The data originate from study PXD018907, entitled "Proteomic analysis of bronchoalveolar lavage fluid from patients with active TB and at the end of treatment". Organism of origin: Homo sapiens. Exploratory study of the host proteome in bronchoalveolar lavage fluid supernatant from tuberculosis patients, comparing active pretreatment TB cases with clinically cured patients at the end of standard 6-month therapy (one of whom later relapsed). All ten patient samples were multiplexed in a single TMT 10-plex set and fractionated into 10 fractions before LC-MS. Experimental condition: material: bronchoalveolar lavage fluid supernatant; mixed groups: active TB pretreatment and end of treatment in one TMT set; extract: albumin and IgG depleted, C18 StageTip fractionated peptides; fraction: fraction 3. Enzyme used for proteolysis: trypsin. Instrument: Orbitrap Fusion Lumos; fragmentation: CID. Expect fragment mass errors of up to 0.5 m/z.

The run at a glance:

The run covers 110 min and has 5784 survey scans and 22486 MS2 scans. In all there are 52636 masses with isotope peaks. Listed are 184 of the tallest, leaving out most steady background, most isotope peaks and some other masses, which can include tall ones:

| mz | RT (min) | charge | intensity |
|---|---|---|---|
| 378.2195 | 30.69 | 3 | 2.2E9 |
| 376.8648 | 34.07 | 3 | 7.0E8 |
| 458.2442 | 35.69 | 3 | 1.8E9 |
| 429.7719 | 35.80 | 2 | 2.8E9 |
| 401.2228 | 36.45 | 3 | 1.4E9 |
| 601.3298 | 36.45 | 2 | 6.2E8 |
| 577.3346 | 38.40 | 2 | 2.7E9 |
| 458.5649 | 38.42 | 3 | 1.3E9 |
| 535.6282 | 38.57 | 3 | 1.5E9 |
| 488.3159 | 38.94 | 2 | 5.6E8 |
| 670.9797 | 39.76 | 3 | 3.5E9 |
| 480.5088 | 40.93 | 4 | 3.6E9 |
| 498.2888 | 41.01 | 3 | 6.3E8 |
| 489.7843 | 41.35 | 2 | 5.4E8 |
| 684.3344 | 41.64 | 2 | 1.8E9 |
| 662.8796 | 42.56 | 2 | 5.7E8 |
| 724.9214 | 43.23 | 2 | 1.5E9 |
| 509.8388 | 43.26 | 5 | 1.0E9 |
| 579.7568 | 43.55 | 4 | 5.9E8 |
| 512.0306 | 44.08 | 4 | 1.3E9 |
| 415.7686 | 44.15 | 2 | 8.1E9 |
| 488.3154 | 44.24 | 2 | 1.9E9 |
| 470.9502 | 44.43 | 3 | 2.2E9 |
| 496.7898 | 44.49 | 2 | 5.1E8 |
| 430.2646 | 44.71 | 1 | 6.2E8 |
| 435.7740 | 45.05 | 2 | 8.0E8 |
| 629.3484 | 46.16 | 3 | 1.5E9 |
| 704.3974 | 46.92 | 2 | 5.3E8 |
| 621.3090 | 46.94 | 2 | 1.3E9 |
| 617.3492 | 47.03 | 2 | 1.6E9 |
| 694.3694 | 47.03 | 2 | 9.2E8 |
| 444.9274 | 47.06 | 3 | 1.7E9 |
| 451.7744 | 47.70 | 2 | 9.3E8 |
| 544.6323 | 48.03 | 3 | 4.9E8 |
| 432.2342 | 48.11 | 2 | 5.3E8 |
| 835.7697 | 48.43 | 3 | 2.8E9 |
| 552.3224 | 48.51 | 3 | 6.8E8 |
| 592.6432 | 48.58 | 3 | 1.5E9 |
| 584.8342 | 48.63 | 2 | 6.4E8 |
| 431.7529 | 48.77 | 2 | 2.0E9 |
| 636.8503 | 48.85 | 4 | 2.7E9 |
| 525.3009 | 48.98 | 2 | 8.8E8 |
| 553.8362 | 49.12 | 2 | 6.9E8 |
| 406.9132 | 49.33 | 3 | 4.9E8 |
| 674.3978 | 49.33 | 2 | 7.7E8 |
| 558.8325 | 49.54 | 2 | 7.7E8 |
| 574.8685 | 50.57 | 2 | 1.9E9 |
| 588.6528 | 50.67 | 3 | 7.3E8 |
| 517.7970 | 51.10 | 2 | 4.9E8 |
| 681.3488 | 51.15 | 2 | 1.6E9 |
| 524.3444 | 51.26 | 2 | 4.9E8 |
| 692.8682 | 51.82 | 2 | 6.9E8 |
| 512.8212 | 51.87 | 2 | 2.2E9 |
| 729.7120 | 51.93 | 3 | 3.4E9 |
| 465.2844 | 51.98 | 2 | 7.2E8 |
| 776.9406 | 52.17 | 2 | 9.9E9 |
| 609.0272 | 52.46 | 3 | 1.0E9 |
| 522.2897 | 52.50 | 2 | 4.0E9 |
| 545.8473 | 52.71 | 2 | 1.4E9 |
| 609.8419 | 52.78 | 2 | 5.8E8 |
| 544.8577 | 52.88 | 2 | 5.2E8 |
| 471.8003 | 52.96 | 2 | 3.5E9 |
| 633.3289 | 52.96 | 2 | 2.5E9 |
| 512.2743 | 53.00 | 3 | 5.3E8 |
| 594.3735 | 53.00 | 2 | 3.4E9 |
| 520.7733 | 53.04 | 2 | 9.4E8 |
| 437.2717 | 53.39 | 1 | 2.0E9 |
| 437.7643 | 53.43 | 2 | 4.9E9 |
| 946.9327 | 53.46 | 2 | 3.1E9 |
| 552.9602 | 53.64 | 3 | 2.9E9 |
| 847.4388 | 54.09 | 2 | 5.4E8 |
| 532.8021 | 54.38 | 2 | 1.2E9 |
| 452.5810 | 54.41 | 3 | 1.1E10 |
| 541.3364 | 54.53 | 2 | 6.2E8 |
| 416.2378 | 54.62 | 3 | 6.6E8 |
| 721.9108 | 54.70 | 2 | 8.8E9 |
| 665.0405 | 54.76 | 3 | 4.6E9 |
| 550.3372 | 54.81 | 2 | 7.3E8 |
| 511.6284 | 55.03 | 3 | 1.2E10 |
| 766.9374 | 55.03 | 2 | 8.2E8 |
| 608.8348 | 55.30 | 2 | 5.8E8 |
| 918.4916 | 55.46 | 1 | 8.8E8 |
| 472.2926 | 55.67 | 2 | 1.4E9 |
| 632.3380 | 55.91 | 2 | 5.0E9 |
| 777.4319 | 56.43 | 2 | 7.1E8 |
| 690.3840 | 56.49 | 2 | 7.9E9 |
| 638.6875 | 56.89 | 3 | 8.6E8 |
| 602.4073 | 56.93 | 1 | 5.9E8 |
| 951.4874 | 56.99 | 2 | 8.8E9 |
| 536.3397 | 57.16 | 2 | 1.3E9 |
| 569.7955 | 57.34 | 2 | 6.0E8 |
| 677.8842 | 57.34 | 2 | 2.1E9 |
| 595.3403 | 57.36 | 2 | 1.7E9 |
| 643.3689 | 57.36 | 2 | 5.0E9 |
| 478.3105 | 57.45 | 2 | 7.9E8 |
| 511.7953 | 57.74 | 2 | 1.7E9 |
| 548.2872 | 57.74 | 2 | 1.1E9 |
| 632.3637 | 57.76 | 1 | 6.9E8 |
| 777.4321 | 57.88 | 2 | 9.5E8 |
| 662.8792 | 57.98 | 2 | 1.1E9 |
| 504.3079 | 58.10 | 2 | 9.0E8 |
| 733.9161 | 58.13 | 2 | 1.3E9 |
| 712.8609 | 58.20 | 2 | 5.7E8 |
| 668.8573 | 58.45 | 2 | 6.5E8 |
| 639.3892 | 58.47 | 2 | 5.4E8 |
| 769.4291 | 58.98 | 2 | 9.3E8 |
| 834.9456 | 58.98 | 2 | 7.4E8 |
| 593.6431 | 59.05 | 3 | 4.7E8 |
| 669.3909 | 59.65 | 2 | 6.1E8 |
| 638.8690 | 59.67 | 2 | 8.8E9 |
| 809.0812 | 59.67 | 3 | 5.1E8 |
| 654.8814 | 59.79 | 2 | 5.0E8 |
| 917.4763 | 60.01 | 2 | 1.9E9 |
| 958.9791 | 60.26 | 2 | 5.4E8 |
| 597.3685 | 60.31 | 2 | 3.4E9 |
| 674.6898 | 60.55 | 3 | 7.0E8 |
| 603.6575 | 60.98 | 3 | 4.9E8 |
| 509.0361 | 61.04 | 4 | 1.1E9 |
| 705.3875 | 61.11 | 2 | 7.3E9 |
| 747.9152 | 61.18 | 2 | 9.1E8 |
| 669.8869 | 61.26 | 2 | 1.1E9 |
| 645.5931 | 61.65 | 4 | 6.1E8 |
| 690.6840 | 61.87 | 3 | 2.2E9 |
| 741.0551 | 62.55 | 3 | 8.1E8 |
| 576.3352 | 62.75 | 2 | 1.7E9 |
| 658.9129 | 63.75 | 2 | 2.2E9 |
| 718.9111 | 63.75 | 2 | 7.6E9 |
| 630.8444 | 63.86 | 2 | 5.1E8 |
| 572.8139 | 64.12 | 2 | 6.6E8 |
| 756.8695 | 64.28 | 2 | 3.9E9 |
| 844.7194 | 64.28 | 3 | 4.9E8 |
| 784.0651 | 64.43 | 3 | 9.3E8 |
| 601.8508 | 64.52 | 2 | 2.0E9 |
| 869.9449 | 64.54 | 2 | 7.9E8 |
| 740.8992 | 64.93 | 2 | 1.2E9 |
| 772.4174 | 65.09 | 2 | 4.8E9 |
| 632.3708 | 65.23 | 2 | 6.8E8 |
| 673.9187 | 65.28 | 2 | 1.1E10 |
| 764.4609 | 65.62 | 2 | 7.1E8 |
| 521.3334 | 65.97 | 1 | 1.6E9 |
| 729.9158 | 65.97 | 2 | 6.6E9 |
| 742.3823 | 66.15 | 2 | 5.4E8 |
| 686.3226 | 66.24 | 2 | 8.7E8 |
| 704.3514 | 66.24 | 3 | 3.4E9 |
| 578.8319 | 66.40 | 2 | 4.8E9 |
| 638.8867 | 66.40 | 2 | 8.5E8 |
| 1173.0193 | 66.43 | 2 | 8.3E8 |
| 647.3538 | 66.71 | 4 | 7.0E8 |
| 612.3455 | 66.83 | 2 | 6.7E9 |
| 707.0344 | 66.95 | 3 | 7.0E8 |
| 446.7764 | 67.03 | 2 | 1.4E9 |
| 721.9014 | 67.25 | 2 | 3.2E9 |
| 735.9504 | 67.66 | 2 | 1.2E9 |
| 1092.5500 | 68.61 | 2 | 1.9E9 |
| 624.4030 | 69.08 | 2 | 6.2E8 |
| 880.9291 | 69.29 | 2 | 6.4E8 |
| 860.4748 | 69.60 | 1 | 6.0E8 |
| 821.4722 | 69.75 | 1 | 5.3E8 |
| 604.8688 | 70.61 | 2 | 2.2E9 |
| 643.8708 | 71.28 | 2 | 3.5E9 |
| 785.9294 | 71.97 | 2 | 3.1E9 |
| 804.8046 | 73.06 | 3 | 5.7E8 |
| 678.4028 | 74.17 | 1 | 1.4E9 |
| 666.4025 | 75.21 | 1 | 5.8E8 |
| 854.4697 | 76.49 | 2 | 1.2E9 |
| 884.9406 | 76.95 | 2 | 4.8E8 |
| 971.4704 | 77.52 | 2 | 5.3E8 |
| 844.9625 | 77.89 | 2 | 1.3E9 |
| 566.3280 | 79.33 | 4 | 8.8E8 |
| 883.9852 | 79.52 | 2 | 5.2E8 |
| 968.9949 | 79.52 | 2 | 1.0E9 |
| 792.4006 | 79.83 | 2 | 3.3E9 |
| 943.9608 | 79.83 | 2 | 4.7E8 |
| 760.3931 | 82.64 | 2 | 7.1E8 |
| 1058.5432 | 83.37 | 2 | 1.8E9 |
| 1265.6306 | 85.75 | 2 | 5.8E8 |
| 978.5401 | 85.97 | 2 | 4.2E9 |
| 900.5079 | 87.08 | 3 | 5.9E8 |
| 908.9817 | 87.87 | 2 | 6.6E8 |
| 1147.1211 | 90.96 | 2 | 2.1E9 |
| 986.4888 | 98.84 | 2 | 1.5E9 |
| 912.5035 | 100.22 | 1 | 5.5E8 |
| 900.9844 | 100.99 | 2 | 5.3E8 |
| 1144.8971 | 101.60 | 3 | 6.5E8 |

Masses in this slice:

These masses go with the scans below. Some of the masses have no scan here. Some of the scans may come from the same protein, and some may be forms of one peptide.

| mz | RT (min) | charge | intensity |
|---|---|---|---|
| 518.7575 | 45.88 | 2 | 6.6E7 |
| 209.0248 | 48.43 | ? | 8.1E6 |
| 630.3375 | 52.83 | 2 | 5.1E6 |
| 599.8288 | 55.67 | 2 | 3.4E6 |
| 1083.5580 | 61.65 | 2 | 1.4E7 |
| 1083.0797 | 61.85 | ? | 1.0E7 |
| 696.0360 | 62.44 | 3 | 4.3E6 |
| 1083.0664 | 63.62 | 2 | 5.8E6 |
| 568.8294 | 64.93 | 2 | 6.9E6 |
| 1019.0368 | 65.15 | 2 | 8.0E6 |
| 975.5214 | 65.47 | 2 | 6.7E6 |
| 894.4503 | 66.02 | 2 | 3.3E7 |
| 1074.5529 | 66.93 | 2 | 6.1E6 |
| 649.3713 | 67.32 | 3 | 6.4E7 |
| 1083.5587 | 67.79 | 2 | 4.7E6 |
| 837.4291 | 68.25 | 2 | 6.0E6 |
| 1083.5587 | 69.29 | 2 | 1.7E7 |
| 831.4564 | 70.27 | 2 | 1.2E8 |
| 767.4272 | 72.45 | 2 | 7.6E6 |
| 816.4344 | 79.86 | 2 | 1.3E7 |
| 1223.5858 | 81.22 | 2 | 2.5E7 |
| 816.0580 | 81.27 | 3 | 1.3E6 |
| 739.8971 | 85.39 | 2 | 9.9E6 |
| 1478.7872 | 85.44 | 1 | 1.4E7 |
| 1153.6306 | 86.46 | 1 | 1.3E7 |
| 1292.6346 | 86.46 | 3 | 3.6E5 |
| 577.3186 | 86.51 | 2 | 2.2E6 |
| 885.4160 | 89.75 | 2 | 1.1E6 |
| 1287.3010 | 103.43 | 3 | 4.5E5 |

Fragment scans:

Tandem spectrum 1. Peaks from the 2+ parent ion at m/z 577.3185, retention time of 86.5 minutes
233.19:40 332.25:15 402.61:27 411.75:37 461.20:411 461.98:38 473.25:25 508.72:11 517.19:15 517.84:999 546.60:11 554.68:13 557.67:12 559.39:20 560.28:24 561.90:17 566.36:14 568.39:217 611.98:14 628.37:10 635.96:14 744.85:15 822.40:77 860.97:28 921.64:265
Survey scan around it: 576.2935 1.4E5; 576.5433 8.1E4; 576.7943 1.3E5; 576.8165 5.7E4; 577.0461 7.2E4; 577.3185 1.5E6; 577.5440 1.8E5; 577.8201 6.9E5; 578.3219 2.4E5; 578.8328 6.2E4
Explained peaks: 233.19 [y2], 332.25 [y3], 461.20 [a3], 568.39 [parent-H2O^2], 822.40 [b6], 921.64 [b7]
Suggested sequence: [TMT6plex]-DGSFSVVIT (0.95)
Source protein: Polymeric immunoglobulin receptor (PIGR, P01833)

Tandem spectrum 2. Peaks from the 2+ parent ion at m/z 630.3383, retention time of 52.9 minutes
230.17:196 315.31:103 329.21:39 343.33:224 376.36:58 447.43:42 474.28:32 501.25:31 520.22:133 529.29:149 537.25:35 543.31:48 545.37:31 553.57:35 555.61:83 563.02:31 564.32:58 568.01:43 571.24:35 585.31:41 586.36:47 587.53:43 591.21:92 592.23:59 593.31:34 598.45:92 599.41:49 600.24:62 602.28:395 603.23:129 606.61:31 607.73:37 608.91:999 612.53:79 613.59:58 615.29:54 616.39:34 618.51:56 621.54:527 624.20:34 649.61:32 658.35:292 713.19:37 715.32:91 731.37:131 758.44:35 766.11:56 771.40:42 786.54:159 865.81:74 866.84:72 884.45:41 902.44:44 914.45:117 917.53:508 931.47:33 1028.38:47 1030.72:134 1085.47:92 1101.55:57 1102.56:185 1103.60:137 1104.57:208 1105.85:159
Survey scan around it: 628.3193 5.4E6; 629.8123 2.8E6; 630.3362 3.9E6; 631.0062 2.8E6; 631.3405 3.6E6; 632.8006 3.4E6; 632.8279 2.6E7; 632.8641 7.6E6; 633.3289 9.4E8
Explained peaks: 315.31 [a1], 329.21 [y3-NH3], 343.33 [b1], 474.28 [y4], 501.25 [a2], 529.29 [b2], 545.37 [y5], 585.31 [y6-NH3], 602.28 [y6], 603.23 [y6 iso1], 621.54 [parent-H2O^2], 658.35 [b3], 715.32 [b4], 731.37 [y7], 758.44 [a5], 786.54 [b5], 914.45 [b6], 917.53 [y8], 1028.38 [b7], 1085.47 [b8]
Suggested sequence: [TMT6plex]-LWEGAQNGR (0.99)
Source protein: Polymeric immunoglobulin receptor (PIGR, P01833)

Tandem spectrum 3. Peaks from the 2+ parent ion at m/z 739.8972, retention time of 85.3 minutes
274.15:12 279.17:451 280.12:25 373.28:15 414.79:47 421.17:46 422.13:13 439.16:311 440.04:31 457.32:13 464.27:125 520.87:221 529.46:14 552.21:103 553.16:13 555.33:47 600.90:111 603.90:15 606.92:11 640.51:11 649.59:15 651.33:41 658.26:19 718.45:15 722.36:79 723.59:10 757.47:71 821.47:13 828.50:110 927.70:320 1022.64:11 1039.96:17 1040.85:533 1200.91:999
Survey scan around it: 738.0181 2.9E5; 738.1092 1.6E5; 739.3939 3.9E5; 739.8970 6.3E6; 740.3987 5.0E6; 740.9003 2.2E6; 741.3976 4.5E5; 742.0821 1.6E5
Explained peaks: 279.17 [y2], 421.17 [y3-H2O], 422.13 [y3-H2O iso1], 439.16 [y3], 440.04 [y3 iso1], 457.32 [b3], 552.21 [y4], 553.16 [y4 iso1], 651.33 [y5], 722.36 [y6], 757.47 [b7], 828.50 [b8], 927.70 [b9]
Suggested sequence: [TMT6plex]-GVAGGSVAVLC[Carbamidomethyl]PY (0.99)
Source protein: Polymeric immunoglobulin receptor (PIGR, P01833)

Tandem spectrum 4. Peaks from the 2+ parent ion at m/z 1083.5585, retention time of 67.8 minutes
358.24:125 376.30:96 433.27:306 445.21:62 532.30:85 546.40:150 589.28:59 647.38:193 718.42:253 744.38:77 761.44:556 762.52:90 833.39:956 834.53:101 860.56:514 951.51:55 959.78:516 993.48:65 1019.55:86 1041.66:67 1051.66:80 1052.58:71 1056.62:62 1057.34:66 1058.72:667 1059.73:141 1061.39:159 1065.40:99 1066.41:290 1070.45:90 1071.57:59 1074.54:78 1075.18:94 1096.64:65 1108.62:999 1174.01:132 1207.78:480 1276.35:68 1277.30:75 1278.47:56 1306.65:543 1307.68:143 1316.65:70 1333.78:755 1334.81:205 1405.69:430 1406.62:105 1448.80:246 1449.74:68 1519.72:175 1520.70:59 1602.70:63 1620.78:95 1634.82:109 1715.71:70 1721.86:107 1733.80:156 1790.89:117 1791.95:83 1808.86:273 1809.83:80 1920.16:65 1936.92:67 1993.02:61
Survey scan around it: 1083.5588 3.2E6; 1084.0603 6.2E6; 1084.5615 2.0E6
Explained peaks: 358.24 [b1], 376.30 [y1], 433.27 [y2], 445.21 [b2], 532.30 [b3], 546.40 [y3], 589.28 [b4], 647.38 [y4], 718.42 [b5], 744.38 [y5-NH3], 761.44 [y5], 762.52 [y5 iso1], 833.39 [b6], 834.53 [b6 iso1], 860.56 [y6], 959.78 [y7], 993.48 [b7], 1041.66 [y8-NH3], 1058.72 [y8], 1059.73 [y8 iso1], 1074.54 [parent-H2O^2], 1108.62 [b8], 1306.65 [b10], 1307.68 [b10 iso1], 1316.65 [y10-NH3], 1333.78 [y10], 1334.81 [y10 iso1], 1405.69 [b11], 1406.62 [b11 iso1], 1448.80 [y11], 1449.74 [y11 iso1], 1519.72 [b12], 1520.70 [b12 iso1], 1602.70 [b13-H2O], 1620.78 [b13], 1634.82 [y13], 1715.71 [b14-H2O], 1721.86 [y14], 1733.80 [b14], 1790.89 [b15], 1791.95 [b15 iso1], 1808.86 [y15], 1809.83 [y15 iso1]
Suggested sequence: [TMT6plex]-QSSGEN[Deamidated]C[Carbamidomethyl]DVVVNTLGK[TMT6plex] (0.99)
Source protein: Polymeric immunoglobulin receptor (PIGR, P01833)

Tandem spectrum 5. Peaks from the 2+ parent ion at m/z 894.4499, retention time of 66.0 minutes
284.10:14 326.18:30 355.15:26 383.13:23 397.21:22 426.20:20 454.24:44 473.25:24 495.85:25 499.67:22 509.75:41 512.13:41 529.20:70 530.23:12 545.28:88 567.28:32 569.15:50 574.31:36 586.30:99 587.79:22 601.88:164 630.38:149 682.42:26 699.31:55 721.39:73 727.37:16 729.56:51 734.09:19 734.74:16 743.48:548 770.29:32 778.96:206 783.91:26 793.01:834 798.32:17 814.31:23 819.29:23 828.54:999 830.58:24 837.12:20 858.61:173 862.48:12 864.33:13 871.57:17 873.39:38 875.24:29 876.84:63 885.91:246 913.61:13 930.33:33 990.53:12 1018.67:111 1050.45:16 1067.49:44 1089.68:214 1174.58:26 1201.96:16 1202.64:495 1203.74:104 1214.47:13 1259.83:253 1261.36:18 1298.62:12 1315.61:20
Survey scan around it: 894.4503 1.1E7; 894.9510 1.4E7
Explained peaks: 473.25 [b3], 512.13 [y5-NH3], 529.20 [y5], 530.23 [y5 iso1], 545.28 [b8^2], 569.15 [y6-NH3], 574.31 [b4], 586.30 [y6], 601.88 [b9^2], 630.38 [b10^2], 682.42 [y7-NH3], 699.31 [y7], 721.39 [b5], 743.48 [b12^2], 770.29 [y8], 793.01 [b13^2], 828.54 [b14^2], 830.58 [a6], 858.61 [b6], 930.33 [y9], 1018.67 [b7], 1067.49 [y10], 1089.68 [b8], 1174.58 [a9], 1202.64 [b9], 1203.74 [b9 iso1], 1259.83 [b10]
Suggested sequence: [TMT6plex]-GSVTFHC[Carbamidomethyl]ALGPEVAN (0.99)
Source protein: Polymeric immunoglobulin receptor (PIGR, P01833)

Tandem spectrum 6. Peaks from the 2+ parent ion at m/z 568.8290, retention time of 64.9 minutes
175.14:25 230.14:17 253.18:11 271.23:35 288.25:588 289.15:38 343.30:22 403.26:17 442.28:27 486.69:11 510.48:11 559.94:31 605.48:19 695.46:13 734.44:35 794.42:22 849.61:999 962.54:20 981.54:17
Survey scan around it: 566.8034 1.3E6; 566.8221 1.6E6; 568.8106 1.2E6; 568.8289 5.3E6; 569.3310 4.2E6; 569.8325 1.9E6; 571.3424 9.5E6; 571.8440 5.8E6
Explained peaks: 175.14 [y1], 271.23 [y2-NH3], 288.25 [y2], 343.30 [b1], 403.26 [y3], 442.28 [b2], 559.94 [parent-H2O^2], 605.48 [b3], 734.44 [b4], 794.42 [y6], 849.61 [b5], 962.54 [b6]
Suggested sequence: [TMT6plex]-LVYEDLR (0.99)
Source protein: Polymeric immunoglobulin receptor (PIGR, P01833)

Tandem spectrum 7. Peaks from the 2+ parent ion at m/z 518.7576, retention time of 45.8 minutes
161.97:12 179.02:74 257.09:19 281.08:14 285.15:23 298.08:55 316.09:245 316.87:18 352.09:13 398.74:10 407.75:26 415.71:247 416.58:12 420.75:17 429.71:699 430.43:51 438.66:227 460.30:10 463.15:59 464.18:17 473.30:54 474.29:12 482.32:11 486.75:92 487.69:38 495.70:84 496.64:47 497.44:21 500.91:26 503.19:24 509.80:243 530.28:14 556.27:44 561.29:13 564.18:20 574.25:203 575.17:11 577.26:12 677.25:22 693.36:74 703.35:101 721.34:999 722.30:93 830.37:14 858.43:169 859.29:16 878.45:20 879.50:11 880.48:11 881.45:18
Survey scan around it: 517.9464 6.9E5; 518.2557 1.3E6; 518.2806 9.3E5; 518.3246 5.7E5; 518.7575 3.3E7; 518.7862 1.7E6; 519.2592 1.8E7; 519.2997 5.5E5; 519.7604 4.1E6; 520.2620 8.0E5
Compared with scan 5, the neutral mass is about 751.38 Da lighter. The peaks in common include scan 5's b3, b4, b5 and b6. Moved by the same mass: scan 5's y9 to 179.02 (y1 here), y10 to 316.09 (y2 here).
Explained peaks: 179.02 [y1], 298.08 [y2-H2O], 316.09 [y2], 429.71 [b6^2], 463.15 [y3], 464.18 [y3 iso1], 473.30 [b3], 474.29 [b3 iso1], 509.80 [parent-H2O^2], 556.27 [b4-H2O], 564.18 [y4], 574.25 [b4], 575.17 [b4 iso1], 693.36 [a5], 703.35 [b5-H2O], 721.34 [b5], 722.30 [b5 iso1], 858.43 [b6], 859.29 [b6 iso1]
Suggested sequence: [TMT6plex]-GSVTFHC[Carbamidomethyl] (0.95)
Source protein: Polymeric immunoglobulin receptor (PIGR, P01833)

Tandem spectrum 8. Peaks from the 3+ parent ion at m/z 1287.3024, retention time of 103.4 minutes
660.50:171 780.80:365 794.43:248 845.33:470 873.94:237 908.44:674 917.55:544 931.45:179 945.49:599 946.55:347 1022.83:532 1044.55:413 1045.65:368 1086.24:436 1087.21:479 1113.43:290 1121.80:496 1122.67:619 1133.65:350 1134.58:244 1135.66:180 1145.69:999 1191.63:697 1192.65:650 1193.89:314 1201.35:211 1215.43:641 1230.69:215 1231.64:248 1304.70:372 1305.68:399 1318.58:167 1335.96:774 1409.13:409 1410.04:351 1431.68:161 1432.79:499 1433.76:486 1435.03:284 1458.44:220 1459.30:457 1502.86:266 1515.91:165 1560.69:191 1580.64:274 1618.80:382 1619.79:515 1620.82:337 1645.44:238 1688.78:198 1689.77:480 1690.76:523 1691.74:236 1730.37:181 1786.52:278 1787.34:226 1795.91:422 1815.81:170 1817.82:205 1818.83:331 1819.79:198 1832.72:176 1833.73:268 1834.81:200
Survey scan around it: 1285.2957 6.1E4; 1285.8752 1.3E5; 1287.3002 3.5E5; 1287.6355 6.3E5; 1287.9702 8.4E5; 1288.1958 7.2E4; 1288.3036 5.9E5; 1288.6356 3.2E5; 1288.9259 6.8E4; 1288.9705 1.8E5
Explained peaks: 794.43 [b5], 931.45 [b6], 945.49 [y8], 946.55 [y8 iso1], 1022.83 [y27^3], 1044.55 [y9], 1086.24 [b18^2], 1121.80 [b19^2], 1133.65 [b8], 1134.58 [b8 iso1], 1191.63 [y10], 1192.65 [y10 iso1], 1215.43 [y21^2], 1304.70 [y11], 1318.58 [b10], 1335.96 [y23^2], 1409.13 [b23^2], 1431.68 [b11], 1432.79 [y12], 1433.76 [y12 iso1], 1458.44 [b24^2], 1618.80 [y13], 1688.78 [b13], 1689.77 [y14], 1690.76 [y14 iso1], 1815.81 [b15-NH3], 1817.82 [y15], 1832.72 [b15]
Suggested sequence: [TMT6plex]-YLC[Carbamidomethyl]GAHSDGQLQEGSPIQAWQLFVNEESTIPR (0.99)
Source protein: Polymeric immunoglobulin receptor (PIGR, P01833)

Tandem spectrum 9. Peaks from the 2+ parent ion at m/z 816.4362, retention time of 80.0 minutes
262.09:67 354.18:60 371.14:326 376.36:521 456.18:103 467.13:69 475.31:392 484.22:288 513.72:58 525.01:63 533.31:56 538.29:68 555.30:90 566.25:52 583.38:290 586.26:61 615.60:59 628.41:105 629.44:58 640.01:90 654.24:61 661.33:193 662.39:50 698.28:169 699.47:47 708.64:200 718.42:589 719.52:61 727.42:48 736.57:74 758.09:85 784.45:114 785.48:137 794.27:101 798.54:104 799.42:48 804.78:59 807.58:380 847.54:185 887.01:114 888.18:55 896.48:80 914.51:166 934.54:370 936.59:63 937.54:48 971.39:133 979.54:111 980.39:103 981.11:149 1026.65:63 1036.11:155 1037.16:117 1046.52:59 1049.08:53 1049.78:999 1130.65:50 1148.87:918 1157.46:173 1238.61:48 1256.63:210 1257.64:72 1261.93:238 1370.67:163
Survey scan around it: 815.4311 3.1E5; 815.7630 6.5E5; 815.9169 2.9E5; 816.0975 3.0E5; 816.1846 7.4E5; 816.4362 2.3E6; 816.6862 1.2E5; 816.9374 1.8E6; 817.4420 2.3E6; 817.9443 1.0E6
Explained peaks: 354.18 [b3-NH3], 371.14 [b3], 376.36 [y1], 456.18 [a4], 475.31 [y2], 484.22 [b4], 555.30 [a5], 583.38 [b5], 661.33 [y3], 662.39 [y3 iso1], 698.28 [b6], 699.47 [b6 iso1], 718.42 [y4], 719.52 [y4 iso1], 736.57 [y11^2], 785.48 [b7], 807.58 [parent-H2O^2], 847.54 [y5], 896.48 [b8-H2O], 914.51 [b8], 934.54 [y6], 971.39 [b9], 1049.78 [y7], 1130.65 [y8-H2O], 1148.87 [y8], 1157.46 [b10], 1238.61 [b11-H2O], 1256.63 [b11], 1257.64 [b11 iso1], 1261.93 [y9]
Suggested sequence: C[Carbamidomethyl]PLLVDSEGWVK[TMT6plex] (0.99)
Source protein: Polymeric immunoglobulin receptor (PIGR, P01833)

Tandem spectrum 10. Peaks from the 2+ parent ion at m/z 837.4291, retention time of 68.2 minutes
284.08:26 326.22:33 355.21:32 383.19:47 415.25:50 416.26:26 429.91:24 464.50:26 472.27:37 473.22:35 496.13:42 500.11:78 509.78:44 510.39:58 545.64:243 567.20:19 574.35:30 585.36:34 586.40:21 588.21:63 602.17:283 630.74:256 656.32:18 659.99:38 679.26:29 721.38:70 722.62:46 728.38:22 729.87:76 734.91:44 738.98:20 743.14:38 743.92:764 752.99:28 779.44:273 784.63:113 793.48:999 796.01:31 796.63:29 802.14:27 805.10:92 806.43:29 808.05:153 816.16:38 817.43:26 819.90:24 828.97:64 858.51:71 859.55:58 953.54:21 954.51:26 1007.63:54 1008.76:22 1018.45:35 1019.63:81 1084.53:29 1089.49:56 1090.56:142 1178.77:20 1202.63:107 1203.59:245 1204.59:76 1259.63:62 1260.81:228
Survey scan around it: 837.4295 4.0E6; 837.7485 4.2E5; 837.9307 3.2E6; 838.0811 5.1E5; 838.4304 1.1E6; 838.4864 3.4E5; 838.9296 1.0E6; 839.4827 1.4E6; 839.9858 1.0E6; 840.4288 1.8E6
Relative to scan 5, the neutral mass is about 114.04 Da lighter. Shared peaks include that scan's b4, b5, b6, b7, b8, b9 and b10. Shifted by that mass: that scan's y5 to 415.25 (y4 here), y6 to 472.27 (y5 here), y7 to 585.36 (y6 here), y8 to 656.32 (y7 here), y10 to 953.54 (y9 here).
Explained peaks: 415.25 [y4], 472.27 [y5], 574.35 [b4], 585.36 [y6], 656.32 [y7], 721.38 [b5], 858.51 [b6], 953.54 [y9], 1018.45 [b7], 1089.49 [b8], 1202.63 [b9], 1259.63 [b10]
Suggested sequence: [TMT6plex]-GSVTFHC[Carbamidomethyl]ALGPEVA (0.99)
Source protein: Polymeric immunoglobulin receptor (PIGR, P01833)

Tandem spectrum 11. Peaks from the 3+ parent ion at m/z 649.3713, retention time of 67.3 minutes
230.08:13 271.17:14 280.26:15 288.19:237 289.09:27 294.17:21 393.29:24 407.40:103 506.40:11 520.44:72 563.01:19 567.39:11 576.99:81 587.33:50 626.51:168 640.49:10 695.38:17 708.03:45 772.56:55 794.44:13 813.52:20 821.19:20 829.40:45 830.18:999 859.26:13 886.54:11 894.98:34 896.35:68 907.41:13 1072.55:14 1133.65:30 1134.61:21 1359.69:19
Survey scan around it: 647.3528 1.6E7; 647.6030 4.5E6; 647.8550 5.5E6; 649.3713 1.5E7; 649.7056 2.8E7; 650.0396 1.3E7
Explained peaks: 288.19 [y2], 294.17 [b1^2], 407.40 [b3^2], 520.44 [b5^2], 576.99 [b6^2], 587.33 [b1], 626.51 [b7^2], 695.38 [y5], 708.03 [b8^2], 772.56 [b9^2], 794.44 [y6], 813.52 [b3], 830.18 [b10^2], 907.41 [y7], 1133.65 [y9], 1134.61 [y9 iso1], 1359.69 [y11]
Suggested sequence: [TMT6plex]-K[TMT6plex]PEPELVYEDLR (0.99)
Source protein: Polymeric immunoglobulin receptor (PIGR, P01833)

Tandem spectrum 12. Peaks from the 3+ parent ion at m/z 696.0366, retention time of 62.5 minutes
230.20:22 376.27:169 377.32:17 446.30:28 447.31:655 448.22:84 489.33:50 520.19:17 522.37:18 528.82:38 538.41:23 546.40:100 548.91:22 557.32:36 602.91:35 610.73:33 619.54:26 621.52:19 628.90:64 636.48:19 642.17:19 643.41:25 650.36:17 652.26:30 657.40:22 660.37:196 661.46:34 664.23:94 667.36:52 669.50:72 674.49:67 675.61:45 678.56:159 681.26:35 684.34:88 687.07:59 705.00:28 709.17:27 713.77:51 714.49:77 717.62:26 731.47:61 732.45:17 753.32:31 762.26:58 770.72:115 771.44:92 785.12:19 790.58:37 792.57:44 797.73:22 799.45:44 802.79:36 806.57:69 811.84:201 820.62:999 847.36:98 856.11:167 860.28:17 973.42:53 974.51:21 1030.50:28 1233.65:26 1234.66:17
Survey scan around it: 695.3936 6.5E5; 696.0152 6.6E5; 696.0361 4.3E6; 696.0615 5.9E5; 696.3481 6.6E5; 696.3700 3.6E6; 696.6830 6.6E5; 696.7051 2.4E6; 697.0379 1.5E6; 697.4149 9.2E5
Explained peaks: 376.27 [y1], 377.32 [y1 iso1], 447.31 [y2], 448.22 [y2 iso1], 528.82 [y8^2], 546.40 [y3], 557.32 [y9^2], 628.90 [b12^2], 643.41 [y4-NH3], 660.37 [y4], 661.46 [y4 iso1], 678.56 [b13^2], 713.77 [b14^2], 731.47 [y5], 732.45 [y5 iso1], 770.72 [b15^2], 811.84 [b16-NH3^2 or b16-H2O^2], 820.62 [b16^2], 847.36 [b17-NH3^2 or b17-H2O^2], 856.11 [b17^2], 973.42 [b9], 974.51 [b9 iso1], 1030.50 [b10]
Suggested sequence: GSVTFHC[Carbamidomethyl]ALGPEVANVAK[TMT6plex] (0.99)
Source protein: Polymeric immunoglobulin receptor (PIGR, P01833)

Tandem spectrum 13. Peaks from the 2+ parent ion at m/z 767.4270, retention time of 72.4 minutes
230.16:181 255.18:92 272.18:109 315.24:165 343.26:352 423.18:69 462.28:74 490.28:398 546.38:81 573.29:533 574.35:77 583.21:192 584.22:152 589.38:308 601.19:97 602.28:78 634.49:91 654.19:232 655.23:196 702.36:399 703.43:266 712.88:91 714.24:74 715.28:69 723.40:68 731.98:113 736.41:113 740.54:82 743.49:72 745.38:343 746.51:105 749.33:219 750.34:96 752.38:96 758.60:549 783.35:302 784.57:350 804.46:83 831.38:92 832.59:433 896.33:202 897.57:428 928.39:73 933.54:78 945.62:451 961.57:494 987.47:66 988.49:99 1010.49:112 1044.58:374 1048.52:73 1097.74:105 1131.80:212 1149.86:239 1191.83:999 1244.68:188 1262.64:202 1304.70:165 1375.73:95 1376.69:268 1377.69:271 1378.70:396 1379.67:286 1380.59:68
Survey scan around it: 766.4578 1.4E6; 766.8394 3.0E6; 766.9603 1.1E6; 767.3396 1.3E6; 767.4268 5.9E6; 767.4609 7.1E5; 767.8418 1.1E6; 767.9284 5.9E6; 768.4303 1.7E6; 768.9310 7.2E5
Against scan 8, the neutral mass is about 2326.05 Da lighter. Shared peaks include that scan's y8, y9 and y10.
Explained peaks: 255.18 [y2-NH3], 272.18 [y2], 315.24 [a1], 343.26 [b1], 462.28 [a2], 490.28 [b2], 573.29 [y5], 574.35 [y5 iso1], 589.38 [b3], 702.36 [y6], 758.60 [parent-H2O^2], 831.38 [y7], 832.59 [b5], 928.39 [y8-NH3], 933.54 [a6], 945.62 [y8], 961.57 [b6], 1044.58 [y9], 1048.52 [b7], 1149.86 [b8], 1191.83 [y10], 1244.68 [b9-H2O], 1262.64 [b9]
Suggested sequence: [TMT6plex]-LFVNEESTIPR (0.99)
Source protein: Polymeric immunoglobulin receptor (PIGR, P01833)

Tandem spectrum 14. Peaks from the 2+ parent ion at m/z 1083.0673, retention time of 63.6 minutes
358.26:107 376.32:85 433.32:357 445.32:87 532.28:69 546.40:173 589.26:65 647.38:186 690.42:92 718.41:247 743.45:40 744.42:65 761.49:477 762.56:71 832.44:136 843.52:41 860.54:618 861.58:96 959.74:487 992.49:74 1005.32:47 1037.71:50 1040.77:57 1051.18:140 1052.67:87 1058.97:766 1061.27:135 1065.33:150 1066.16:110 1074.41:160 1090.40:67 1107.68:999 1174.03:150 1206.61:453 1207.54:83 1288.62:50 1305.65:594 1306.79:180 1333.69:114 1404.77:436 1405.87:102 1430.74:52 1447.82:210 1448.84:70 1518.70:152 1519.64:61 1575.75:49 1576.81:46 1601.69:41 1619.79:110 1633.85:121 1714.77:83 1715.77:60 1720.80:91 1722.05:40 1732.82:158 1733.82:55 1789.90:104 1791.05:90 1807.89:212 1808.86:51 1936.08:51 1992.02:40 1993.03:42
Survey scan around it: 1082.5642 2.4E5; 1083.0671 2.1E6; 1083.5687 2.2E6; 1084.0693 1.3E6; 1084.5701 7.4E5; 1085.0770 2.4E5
Relative to scan 4, this peptide measures about 0.98 Da lighter. Recurring here: scan 4's y1, y2, y3, y4, y5, y6, y7 and y10.
Explained peaks: 358.26 [b1], 376.32 [y1], 433.32 [y2], 445.32 [b2], 532.28 [b3], 546.40 [y3], 589.26 [b4], 647.38 [y4], 690.42 [a5], 718.41 [b5], 743.45 [y5-H2O], 744.42 [y5-NH3], 761.49 [y5], 762.56 [y5 iso1], 832.44 [b6], 843.52 [y6-NH3], 860.54 [y6], 861.58 [y6 iso1], 959.74 [y7], 992.49 [b7], 1040.77 [y8-H2O], 1074.41 [parent-H2O^2], 1090.40 [b8-NH3], 1107.68 [b8], 1206.61 [b9], 1207.54 [b9 iso1], 1288.62 [b10-NH3], 1305.65 [b10], 1306.79 [b10 iso1], 1333.69 [y10], 1404.77 [b11], 1405.87 [b11 iso1], 1430.74 [y11-NH3], 1447.82 [y11], 1448.84 [y11 iso1], 1518.70 [b12], 1519.64 [b12 iso1], 1601.69 [b13-H2O], 1619.79 [b13], 1633.85 [y13], 1714.77 [b14-H2O], 1720.80 [y14], 1732.82 [b14], 1733.82 [b14 iso1], 1789.90 [b15], 1791.05 [b15 iso1], 1807.89 [y15], 1808.86 [y15 iso1]
Suggested sequence: [TMT6plex]-QSSGENC[Carbamidomethyl]DVVVNTLGK[TMT6plex] (0.99)
Source protein: Polymeric immunoglobulin receptor (PIGR, P01833)

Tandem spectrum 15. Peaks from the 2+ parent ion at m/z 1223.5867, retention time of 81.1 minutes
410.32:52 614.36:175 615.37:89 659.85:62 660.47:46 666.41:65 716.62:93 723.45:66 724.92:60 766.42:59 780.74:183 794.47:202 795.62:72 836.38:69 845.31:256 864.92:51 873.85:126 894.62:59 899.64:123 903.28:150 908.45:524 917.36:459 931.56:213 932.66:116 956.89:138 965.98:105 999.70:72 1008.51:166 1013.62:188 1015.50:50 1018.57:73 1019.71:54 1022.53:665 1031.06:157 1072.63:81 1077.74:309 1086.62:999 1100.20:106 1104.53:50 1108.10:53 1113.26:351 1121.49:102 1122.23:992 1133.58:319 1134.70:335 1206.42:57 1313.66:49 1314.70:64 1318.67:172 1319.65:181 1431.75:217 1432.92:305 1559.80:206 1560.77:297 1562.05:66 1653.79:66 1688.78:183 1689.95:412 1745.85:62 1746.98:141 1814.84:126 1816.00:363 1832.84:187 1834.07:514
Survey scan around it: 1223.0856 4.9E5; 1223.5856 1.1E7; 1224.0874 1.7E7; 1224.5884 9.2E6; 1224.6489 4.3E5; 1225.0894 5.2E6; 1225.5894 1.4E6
Relative to scan 8, this peptide measures about 1413.73 Da lighter. Shared peaks include that scan's b5, b6, b8, b10, b11, b13, b15 and b19^2.
Explained peaks: 614.36 [y5], 615.37 [y5 iso1], 659.85 [b10^2], 666.41 [b3], 716.62 [b11^2], 723.45 [b4], 766.42 [a5], 794.47 [b5], 795.62 [b5 iso1], 931.56 [b6], 932.66 [b6 iso1], 1015.50 [y9], 1018.57 [b7], 1019.71 [b7 iso1], 1121.49 [b19^2], 1133.58 [b8], 1313.66 [y12], 1318.67 [b10], 1431.75 [b11], 1559.80 [b12], 1688.78 [b13], 1745.85 [b14], 1814.84 [b15-H2O], 1832.84 [b15]
Suggested sequence: [TMT6plex]-YLC[Carbamidomethyl]GAHSDGQLQEGSPIQAW (0.99)
Source protein: Polymeric immunoglobulin receptor (PIGR, P01833)

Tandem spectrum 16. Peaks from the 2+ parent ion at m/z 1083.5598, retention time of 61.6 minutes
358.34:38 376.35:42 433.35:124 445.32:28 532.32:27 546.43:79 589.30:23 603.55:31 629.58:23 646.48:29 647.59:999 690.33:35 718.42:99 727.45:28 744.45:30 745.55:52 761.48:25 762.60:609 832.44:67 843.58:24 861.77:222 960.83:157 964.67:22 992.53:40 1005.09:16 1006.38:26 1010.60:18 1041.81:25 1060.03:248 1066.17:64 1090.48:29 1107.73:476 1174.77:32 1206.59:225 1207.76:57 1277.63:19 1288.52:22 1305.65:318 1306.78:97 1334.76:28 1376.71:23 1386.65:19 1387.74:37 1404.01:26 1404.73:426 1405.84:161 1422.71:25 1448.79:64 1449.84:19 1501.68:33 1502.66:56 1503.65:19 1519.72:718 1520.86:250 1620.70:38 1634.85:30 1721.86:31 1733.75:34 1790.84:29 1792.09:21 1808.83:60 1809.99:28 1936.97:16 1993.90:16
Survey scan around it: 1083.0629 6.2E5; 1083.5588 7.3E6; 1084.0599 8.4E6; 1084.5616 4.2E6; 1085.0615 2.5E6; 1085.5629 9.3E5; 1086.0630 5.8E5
The same precursor as scan 4, but 6 min earlier. A modification may sit on another residue here, which would move the fragments between the two sites. Shared peaks include scan 4's y1, y2, y3, y4, y11, y13, y14 and y15.
Explained peaks: 376.35 [y1], 433.35 [y2], 445.32 [b2], 532.32 [b3], 546.43 [y3], 589.30 [b4], 629.58 [y4-H2O], 647.59 [y4], 690.33 [a5], 718.42 [b5], 744.45 [y5-H2O], 745.55 [y5-NH3], 762.60 [y5], 832.44 [b6], 843.58 [y6-H2O], 861.77 [y14^2 or y6], 960.83 [y7], 992.53 [b7], 1041.81 [y8-H2O], 1090.48 [b8-NH3], 1174.77 [y9], 1206.59 [b9], 1207.76 [b9 iso1], 1277.63 [a10], 1305.65 [b10], 1306.78 [b10 iso1], 1334.76 [y10], 1376.71 [a11], 1386.65 [b11-H2O], 1387.74 [b11-NH3], 1404.73 [b11], 1405.84 [b11 iso1], 1448.79 [y11], 1449.84 [y11 iso1], 1501.68 [b12-H2O], 1502.66 [b12-NH3], 1503.65 [b12-NH3 iso1], 1519.72 [b12], 1520.86 [b12 iso1], 1620.70 [b13], 1634.85 [y13], 1721.86 [y14], 1733.75 [b14], 1790.84 [b15], 1808.83 [y15], 1809.99 [y15 iso1]
Suggested sequence: [TMT6plex]-QSSGENC[Carbamidomethyl]DVVVN[Deamidated]TLGK[TMT6plex] (0.99)
Source protein: Polymeric immunoglobulin receptor (PIGR, P01833)

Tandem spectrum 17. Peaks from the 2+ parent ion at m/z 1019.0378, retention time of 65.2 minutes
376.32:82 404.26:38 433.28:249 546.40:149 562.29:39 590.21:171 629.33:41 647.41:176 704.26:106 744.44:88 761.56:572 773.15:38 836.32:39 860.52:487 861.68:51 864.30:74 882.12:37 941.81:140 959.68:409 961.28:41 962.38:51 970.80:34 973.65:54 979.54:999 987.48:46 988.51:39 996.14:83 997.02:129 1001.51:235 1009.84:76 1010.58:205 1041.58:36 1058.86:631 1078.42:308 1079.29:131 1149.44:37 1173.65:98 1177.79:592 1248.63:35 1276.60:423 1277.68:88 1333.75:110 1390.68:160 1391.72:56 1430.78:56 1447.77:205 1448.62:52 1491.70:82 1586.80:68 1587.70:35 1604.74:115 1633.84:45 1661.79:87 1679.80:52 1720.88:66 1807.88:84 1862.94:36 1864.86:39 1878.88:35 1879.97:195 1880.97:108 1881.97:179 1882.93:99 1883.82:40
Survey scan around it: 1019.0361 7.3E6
Compared with scan 14, this peptide measures about 128.06 Da lighter. Recurring here: that scan's y3, y4, y5, y6, y7, y10, y11 and y14. Shifted by that mass: that scan's b3 to 404.26 (b2 here), b5 to 590.21 (b4 here), b6 to 704.26 (b5 here), b7 to 864.30 (b6 here), b8 to 979.54 (b7 here).
Explained peaks: 376.32 [y1], 404.26 [b2], 433.28 [y2 or a3], 546.40 [y3], 562.29 [a4], 590.21 [b4], 629.33 [y4-H2O], 647.41 [y4], 704.26 [b5], 744.44 [y5-NH3], 761.56 [y5], 836.32 [a6], 860.52 [y6], 861.68 [y6 iso1], 864.30 [b6], 959.68 [y7], 961.28 [b7-H2O], 962.38 [b7-NH3], 979.54 [b7], 1041.58 [y8-NH3], 1058.86 [y8], 1078.42 [b8], 1079.29 [b8 iso1], 1149.44 [a9], 1173.65 [y9], 1248.63 [a10], 1276.60 [b10], 1277.68 [b10 iso1], 1333.75 [y10], 1390.68 [b11], 1391.72 [b11 iso1], 1430.78 [y11-NH3], 1447.77 [y11], 1448.62 [y11 iso1], 1491.70 [b12], 1586.80 [b13-H2O], 1604.74 [b13], 1661.79 [b14], 1720.88 [y14]
Suggested sequence: [TMT6plex]-SSGENC[Carbamidomethyl]DVVVNTLGK[TMT6plex] (0.99)
Source protein: Polymeric immunoglobulin receptor (PIGR, P01833)

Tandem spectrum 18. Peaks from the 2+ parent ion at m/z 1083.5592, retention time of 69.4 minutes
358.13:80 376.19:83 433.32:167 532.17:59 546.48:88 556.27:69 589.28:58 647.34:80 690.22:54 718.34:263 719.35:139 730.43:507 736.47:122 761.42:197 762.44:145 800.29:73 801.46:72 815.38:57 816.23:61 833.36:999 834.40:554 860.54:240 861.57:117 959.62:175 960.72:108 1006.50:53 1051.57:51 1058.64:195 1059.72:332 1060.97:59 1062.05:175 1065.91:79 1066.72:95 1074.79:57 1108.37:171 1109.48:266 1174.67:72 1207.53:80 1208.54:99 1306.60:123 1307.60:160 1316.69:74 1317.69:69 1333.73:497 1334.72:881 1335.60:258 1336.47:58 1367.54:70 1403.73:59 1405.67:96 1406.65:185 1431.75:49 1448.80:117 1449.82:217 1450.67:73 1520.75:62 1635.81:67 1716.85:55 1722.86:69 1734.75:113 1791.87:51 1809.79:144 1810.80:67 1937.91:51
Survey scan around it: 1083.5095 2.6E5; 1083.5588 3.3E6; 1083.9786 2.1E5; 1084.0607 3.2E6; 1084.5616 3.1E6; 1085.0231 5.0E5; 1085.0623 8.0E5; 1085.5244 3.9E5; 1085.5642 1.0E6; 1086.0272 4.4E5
The same precursor as scan 16, but 8 min later. A modification may sit on another residue here, which would move the fragments between the two sites. The peaks in common include scan 16's b3, b4, b5, y1, y2, y3, y4 and y11.
Explained peaks: 358.13 [b1], 376.19 [y1], 433.32 [y2], 532.17 [b3], 546.48 [y3], 589.28 [b4], 647.34 [y4], 690.22 [a5], 718.34 [b5], 719.35 [b5 iso1], 761.42 [y5], 815.38 [b6-H2O], 816.23 [b6-NH3], 833.36 [b6], 834.40 [b6 iso1], 860.54 [y6], 959.62 [y7], 960.72 [y7 iso1], 1058.64 [y8], 1074.79 [parent-H2O^2], 1108.37 [b8], 1207.53 [b9], 1306.60 [b10], 1316.69 [y10-NH3], 1317.69 [y10-NH3 iso1], 1333.73 [y10], 1405.67 [b11], 1431.75 [y11-NH3], 1448.80 [y11], 1716.85 [b14-NH3], 1791.87 [y15-NH3]
Suggested sequence: [TMT6plex]-QSSGEN[Deamidated]C[Carbamidomethyl]DVVVNTLGK[TMT6plex] (0.99)
Source protein: Polymeric immunoglobulin receptor (PIGR, P01833)

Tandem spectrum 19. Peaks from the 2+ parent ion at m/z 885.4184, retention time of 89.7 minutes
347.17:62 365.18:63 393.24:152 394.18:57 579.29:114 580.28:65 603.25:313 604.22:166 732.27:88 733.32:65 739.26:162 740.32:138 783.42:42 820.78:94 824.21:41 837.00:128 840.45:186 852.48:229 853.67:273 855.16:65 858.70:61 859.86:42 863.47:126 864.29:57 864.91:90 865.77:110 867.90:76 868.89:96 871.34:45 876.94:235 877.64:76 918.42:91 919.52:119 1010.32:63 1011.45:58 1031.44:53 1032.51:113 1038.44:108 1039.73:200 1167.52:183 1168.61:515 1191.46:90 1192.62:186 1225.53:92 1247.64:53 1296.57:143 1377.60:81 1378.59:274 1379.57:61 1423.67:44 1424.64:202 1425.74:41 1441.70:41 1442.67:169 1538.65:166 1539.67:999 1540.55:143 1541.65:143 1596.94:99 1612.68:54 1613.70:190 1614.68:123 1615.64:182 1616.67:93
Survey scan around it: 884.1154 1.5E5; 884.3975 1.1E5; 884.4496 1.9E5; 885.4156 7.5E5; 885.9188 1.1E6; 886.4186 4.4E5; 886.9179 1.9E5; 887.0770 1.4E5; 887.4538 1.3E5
Explained peaks: 347.17 [y3], 365.18 [a1], 393.24 [b1], 394.18 [b1 iso1], 579.29 [b2], 603.25 [y6], 604.22 [y6 iso1], 732.27 [y7], 739.26 [b3], 852.48 [b4], 918.42 [y8], 1031.44 [y9], 1038.44 [b5], 1167.52 [b6], 1191.46 [y10], 1377.60 [y11], 1423.67 [b9], 1538.65 [b10]
Suggested sequence: [TMT6plex]-YWC[Carbamidomethyl]LWEGAQN[Deamidated]GR (0.70)
Source protein: Polymeric immunoglobulin receptor (PIGR, P01833), if the peptide is right

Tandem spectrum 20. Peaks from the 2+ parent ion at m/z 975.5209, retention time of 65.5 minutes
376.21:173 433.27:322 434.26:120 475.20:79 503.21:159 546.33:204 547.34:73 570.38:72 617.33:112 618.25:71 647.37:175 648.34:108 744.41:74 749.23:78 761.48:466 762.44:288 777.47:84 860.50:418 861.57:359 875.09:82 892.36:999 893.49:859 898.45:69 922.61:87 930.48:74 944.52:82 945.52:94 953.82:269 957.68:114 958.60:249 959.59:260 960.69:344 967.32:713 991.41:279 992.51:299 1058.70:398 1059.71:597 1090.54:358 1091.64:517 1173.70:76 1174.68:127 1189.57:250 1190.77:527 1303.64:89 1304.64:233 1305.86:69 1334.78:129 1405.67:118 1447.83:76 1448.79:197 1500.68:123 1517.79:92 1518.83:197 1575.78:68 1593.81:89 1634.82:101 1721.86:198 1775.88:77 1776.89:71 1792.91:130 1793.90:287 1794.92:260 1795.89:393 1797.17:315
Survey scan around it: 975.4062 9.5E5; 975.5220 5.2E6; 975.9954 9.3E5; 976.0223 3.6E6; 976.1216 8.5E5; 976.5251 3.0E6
Against scan 17, this peptide measures about 87.03 Da lighter. The peaks in common include scan 17's y3, y4, y5, y6, y7, y8, y9 and y11. Shifted by that mass: that scan's b4 to 503.21 (b3 here), b5 to 617.33 (b4 here), b6 to 777.47 (b5 here), b7 to 892.36 (b6 here), b8 to 991.41 (b7 here).
Explained peaks: 376.21 [y1], 433.27 [y2], 434.26 [y2 iso1], 475.20 [a3], 503.21 [b3], 546.33 [y3], 547.34 [y3 iso1], 617.33 [b4], 647.37 [y4], 744.41 [y5-NH3], 749.23 [a5], 761.48 [y5], 762.44 [y5 iso1], 777.47 [b5], 860.50 [y6], 892.36 [b6], 959.59 [y7], 967.32 [parent-NH3^2], 991.41 [b7], 1058.70 [y8], 1090.54 [b8], 1173.70 [y9], 1189.57 [b9], 1303.64 [b10], 1447.83 [y11], 1500.68 [b12-NH3], 1517.79 [b12]
Suggested sequence: [TMT6plex]-SGENC[Carbamidomethyl]DVVVNTLGK[TMT6plex] (0.99)
Source protein: Polymeric immunoglobulin receptor (PIGR, P01833)

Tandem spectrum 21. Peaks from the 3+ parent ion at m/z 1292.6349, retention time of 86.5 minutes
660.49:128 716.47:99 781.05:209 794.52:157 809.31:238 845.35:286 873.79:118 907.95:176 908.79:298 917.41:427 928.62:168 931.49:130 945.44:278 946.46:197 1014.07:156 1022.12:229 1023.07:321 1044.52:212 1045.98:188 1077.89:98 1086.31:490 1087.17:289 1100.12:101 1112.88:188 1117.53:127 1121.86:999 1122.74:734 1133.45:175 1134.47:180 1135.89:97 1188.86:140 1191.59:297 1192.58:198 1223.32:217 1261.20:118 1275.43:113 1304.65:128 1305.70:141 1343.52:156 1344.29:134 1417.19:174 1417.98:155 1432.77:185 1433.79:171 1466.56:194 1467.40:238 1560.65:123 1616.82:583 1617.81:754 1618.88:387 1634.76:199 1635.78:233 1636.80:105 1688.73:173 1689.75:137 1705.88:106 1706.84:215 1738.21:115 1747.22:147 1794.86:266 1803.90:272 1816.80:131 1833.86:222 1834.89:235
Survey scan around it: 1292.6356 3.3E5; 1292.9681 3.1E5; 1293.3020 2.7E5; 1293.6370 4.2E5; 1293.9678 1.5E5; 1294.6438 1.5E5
Explained peaks: 716.47 [b11^2], 794.52 [b5], 917.41 [y15^2 or b15^2], 931.49 [b6], 945.44 [y8], 946.46 [y8 iso1], 1022.12 [b17^2], 1044.52 [y9], 1086.31 [b18^2], 1121.86 [b19^2], 1133.45 [b8], 1191.59 [y10], 1192.58 [y10 iso1], 1223.32 [y21^2], 1304.65 [y11], 1343.52 [b22^2 or y23^2], 1432.77 [y12], 1433.79 [y12 iso1], 1466.56 [b24^2], 1616.82 [y13-H2O], 1617.81 [y13-NH3], 1618.88 [y13-NH3 iso1], 1634.76 [y13], 1635.78 [y13 iso1], 1688.73 [b13], 1689.75 [b13 iso1], 1705.88 [y14], 1816.80 [y15-NH3], 1833.86 [y15], 1834.89 [y15 iso1]
Suggested sequence: [TMT6plex]-YLC[Carbamidomethyl]GAHSDGQLQEGSPIQAW[Oxidation]QLFVNEESTIPR (0.40)
Source protein: Polymeric immunoglobulin receptor (PIGR, P01833), if the peptide is right

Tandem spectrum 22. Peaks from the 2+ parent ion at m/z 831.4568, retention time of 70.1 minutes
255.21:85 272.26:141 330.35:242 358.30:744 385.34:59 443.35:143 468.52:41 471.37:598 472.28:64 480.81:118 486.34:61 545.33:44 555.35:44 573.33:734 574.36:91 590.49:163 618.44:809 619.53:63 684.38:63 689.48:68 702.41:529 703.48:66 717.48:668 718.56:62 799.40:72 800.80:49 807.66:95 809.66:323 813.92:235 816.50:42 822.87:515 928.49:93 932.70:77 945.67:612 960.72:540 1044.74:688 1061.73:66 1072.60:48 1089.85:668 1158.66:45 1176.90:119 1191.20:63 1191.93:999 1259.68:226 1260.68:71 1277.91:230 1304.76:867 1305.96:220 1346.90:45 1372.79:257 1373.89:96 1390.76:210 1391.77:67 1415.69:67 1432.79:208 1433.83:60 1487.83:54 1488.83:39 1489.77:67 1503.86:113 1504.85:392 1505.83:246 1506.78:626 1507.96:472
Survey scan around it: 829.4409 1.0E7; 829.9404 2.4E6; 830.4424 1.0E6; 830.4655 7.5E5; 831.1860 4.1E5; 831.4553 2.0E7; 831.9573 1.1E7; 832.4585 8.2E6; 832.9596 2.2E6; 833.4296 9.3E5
Compared with scan 13, the neutral mass is about 128.06 Da heavier. Recurring here: that scan's y2, y5, y6, y8, y9 and y10. Moved by the same mass: scan 13's b1 to 471.37 (b2 here), b2 to 618.44 (b3 here), b3 to 717.48 (b4 here), b5 to 960.72 (b6 here), b6 to 1089.85 (b7 here).
Explained peaks: 255.21 [y2-NH3], 272.26 [y2], 330.35 [a1], 358.30 [b1], 385.34 [y3], 443.35 [a2], 468.52 [y4-H2O], 471.37 [b2], 472.28 [b2 iso1], 486.34 [y4], 555.35 [y5-H2O], 573.33 [y5], 574.36 [y5 iso1], 590.49 [a3], 618.44 [b3], 619.53 [b3 iso1], 684.38 [y6-H2O], 689.48 [a4], 702.41 [y6], 703.48 [y6 iso1], 717.48 [b4], 718.56 [b4 iso1], 822.87 [parent-H2O^2], 928.49 [y8-NH3], 932.70 [a6], 945.67 [y8], 960.72 [b6], 1044.74 [y9], 1061.73 [a7], 1072.60 [b7-NH3], 1089.85 [b7], 1158.66 [b8-H2O], 1176.90 [b8], 1191.93 [y10], 1259.68 [b9-H2O], 1277.91 [b9], 1304.76 [y11], 1305.96 [y11 iso1], 1372.79 [b10-H2O], 1373.89 [b10-H2O iso1], 1390.76 [b10], 1391.77 [b10 iso1], 1487.83 [b11], 1488.83 [b11 iso1]
Suggested sequence: [TMT6plex]-QLFVNEESTIPR (0.99)
Source protein: Polymeric immunoglobulin receptor (PIGR, P01833)

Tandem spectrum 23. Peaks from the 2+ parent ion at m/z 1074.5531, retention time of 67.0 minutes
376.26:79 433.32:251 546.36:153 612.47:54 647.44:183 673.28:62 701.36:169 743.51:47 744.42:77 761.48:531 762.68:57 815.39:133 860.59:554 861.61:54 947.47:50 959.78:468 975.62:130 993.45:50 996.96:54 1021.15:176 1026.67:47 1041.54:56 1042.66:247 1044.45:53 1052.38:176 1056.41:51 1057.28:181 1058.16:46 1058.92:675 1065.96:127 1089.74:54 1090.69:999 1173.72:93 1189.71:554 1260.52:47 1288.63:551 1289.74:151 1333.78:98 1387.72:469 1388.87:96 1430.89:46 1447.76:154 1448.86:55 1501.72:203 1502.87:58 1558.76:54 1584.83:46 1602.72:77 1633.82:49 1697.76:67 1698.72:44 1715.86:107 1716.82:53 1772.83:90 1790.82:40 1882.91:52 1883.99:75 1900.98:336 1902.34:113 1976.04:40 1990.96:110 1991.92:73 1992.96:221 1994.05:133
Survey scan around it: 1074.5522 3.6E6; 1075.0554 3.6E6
Relative to scan 14, the neutral mass is about 17.03 Da lighter. Recurring here: scan 14's y3, y4, y5, y6, y7, y10, y11 and y13. Shifted by that mass: that scan's b5 to 701.36, b6 to 815.39, b7 to 975.62, b9 to 1189.71, b10 to 1288.63.
Explained peaks: 376.26 [y1], 433.32 [y2], 546.36 [y3], 647.44 [y4], 673.28 [a5], 701.36 [b5], 743.51 [y5-H2O], 744.42 [y5-NH3], 761.48 [y5], 762.68 [y5 iso1], 815.39 [b6], 860.59 [y6], 861.61 [y6 iso1], 947.47 [a7], 959.78 [y7], 975.62 [b7], 1058.92 [y8], 1173.72 [y9], 1189.71 [b9], 1260.52 [a10], 1288.63 [b10], 1289.74 [b10 iso1], 1333.78 [y10], 1387.72 [b11], 1388.87 [b11 iso1], 1430.89 [y11-NH3], 1447.76 [y11], 1448.86 [y11 iso1], 1501.72 [b12], 1502.87 [b12 iso1], 1558.76 [y12-H2O], 1584.83 [b13-H2O], 1602.72 [b13], 1633.82 [y13], 1697.76 [b14-H2O], 1698.72 [b14-H2O iso1], 1715.86 [b14], 1716.82 [b14 iso1], 1772.83 [b15]
Suggested sequence: [TMT6plex]-Q[Ammonia-loss]SSGENC[Carbamidomethyl]DVVVNTLGK[TMT6plex] (0.70)
Source protein: Polymeric immunoglobulin receptor (PIGR, P01833), if the peptide is right

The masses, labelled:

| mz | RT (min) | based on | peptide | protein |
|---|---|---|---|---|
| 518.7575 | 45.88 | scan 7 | [TMT6plex]-GSVTFHC[Carbamidomethyl] | PIGR |
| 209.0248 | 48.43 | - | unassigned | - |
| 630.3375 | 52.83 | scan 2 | [TMT6plex]-LWEGAQNGR | PIGR |
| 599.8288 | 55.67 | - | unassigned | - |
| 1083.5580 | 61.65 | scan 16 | [TMT6plex]-QSSGENC[Carbamidomethyl]DVVVN[Deamidated]TLGK[TMT6plex] | PIGR |
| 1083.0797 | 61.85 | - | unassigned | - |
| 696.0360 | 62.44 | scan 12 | GSVTFHC[Carbamidomethyl]ALGPEVANVAK[TMT6plex] | PIGR |
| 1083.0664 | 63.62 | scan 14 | [TMT6plex]-QSSGENC[Carbamidomethyl]DVVVNTLGK[TMT6plex] | PIGR |
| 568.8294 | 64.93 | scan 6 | [TMT6plex]-LVYEDLR | PIGR |
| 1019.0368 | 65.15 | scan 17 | [TMT6plex]-SSGENC[Carbamidomethyl]DVVVNTLGK[TMT6plex] | PIGR |
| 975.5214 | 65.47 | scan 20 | [TMT6plex]-SGENC[Carbamidomethyl]DVVVNTLGK[TMT6plex] | PIGR |
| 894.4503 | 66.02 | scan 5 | [TMT6plex]-GSVTFHC[Carbamidomethyl]ALGPEVAN | PIGR |
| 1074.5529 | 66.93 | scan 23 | [TMT6plex]-Q[Ammonia-loss]SSGENC[Carbamidomethyl]DVVVNTLGK[TMT6plex] (uncertain) | PIGR, if the peptide is right |
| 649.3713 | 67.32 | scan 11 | [TMT6plex]-K[TMT6plex]PEPELVYEDLR | PIGR |
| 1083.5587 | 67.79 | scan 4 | [TMT6plex]-QSSGEN[Deamidated]C[Carbamidomethyl]DVVVNTLGK[TMT6plex] | PIGR |
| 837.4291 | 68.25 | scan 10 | [TMT6plex]-GSVTFHC[Carbamidomethyl]ALGPEVA | PIGR |
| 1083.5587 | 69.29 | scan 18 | [TMT6plex]-QSSGEN[Deamidated]C[Carbamidomethyl]DVVVNTLGK[TMT6plex] | PIGR |
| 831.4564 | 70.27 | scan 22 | [TMT6plex]-QLFVNEESTIPR | PIGR |
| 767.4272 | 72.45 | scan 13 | [TMT6plex]-LFVNEESTIPR | PIGR |
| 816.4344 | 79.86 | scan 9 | C[Carbamidomethyl]PLLVDSEGWVK[TMT6plex] | PIGR |
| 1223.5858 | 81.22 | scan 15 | [TMT6plex]-YLC[Carbamidomethyl]GAHSDGQLQEGSPIQAW | PIGR |
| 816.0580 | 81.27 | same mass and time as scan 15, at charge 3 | [TMT6plex]-YLC[Carbamidomethyl]GAHSDGQLQEGSPIQAW | PIGR |
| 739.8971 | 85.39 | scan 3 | [TMT6plex]-GVAGGSVAVLC[Carbamidomethyl]PY | PIGR |
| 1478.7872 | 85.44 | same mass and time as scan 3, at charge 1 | [TMT6plex]-GVAGGSVAVLC[Carbamidomethyl]PY | PIGR |
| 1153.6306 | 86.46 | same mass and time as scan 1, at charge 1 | [TMT6plex]-DGSFSVVIT | PIGR |
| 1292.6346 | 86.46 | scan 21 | [TMT6plex]-YLC[Carbamidomethyl]GAHSDGQLQEGSPIQAW[Oxidation]QLFVNEESTIPR (only a guess) | PIGR, if the peptide is right |
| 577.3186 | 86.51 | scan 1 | [TMT6plex]-DGSFSVVIT | PIGR |
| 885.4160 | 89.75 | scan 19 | [TMT6plex]-YWC[Carbamidomethyl]LWEGAQN[Deamidated]GR (uncertain) | PIGR, if the peptide is right |
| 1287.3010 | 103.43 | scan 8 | [TMT6plex]-YLC[Carbamidomethyl]GAHSDGQLQEGSPIQAWQLFVNEESTIPR | PIGR |

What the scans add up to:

- Scans 1, 2, 3, 4, 5, 6, 7, 8, 9, 10, 11, 12, 13, 14, 15, 16, 17, 18, 20 and 22: 17 peptides of Polymeric immunoglobulin receptor (PIGR, P01833). These scans cover residues 239-268, 273-288, 305-313, 323-354, 361-373 and 386-406 of its 764 residues. Scans 19, 21 and 23 may belong here too.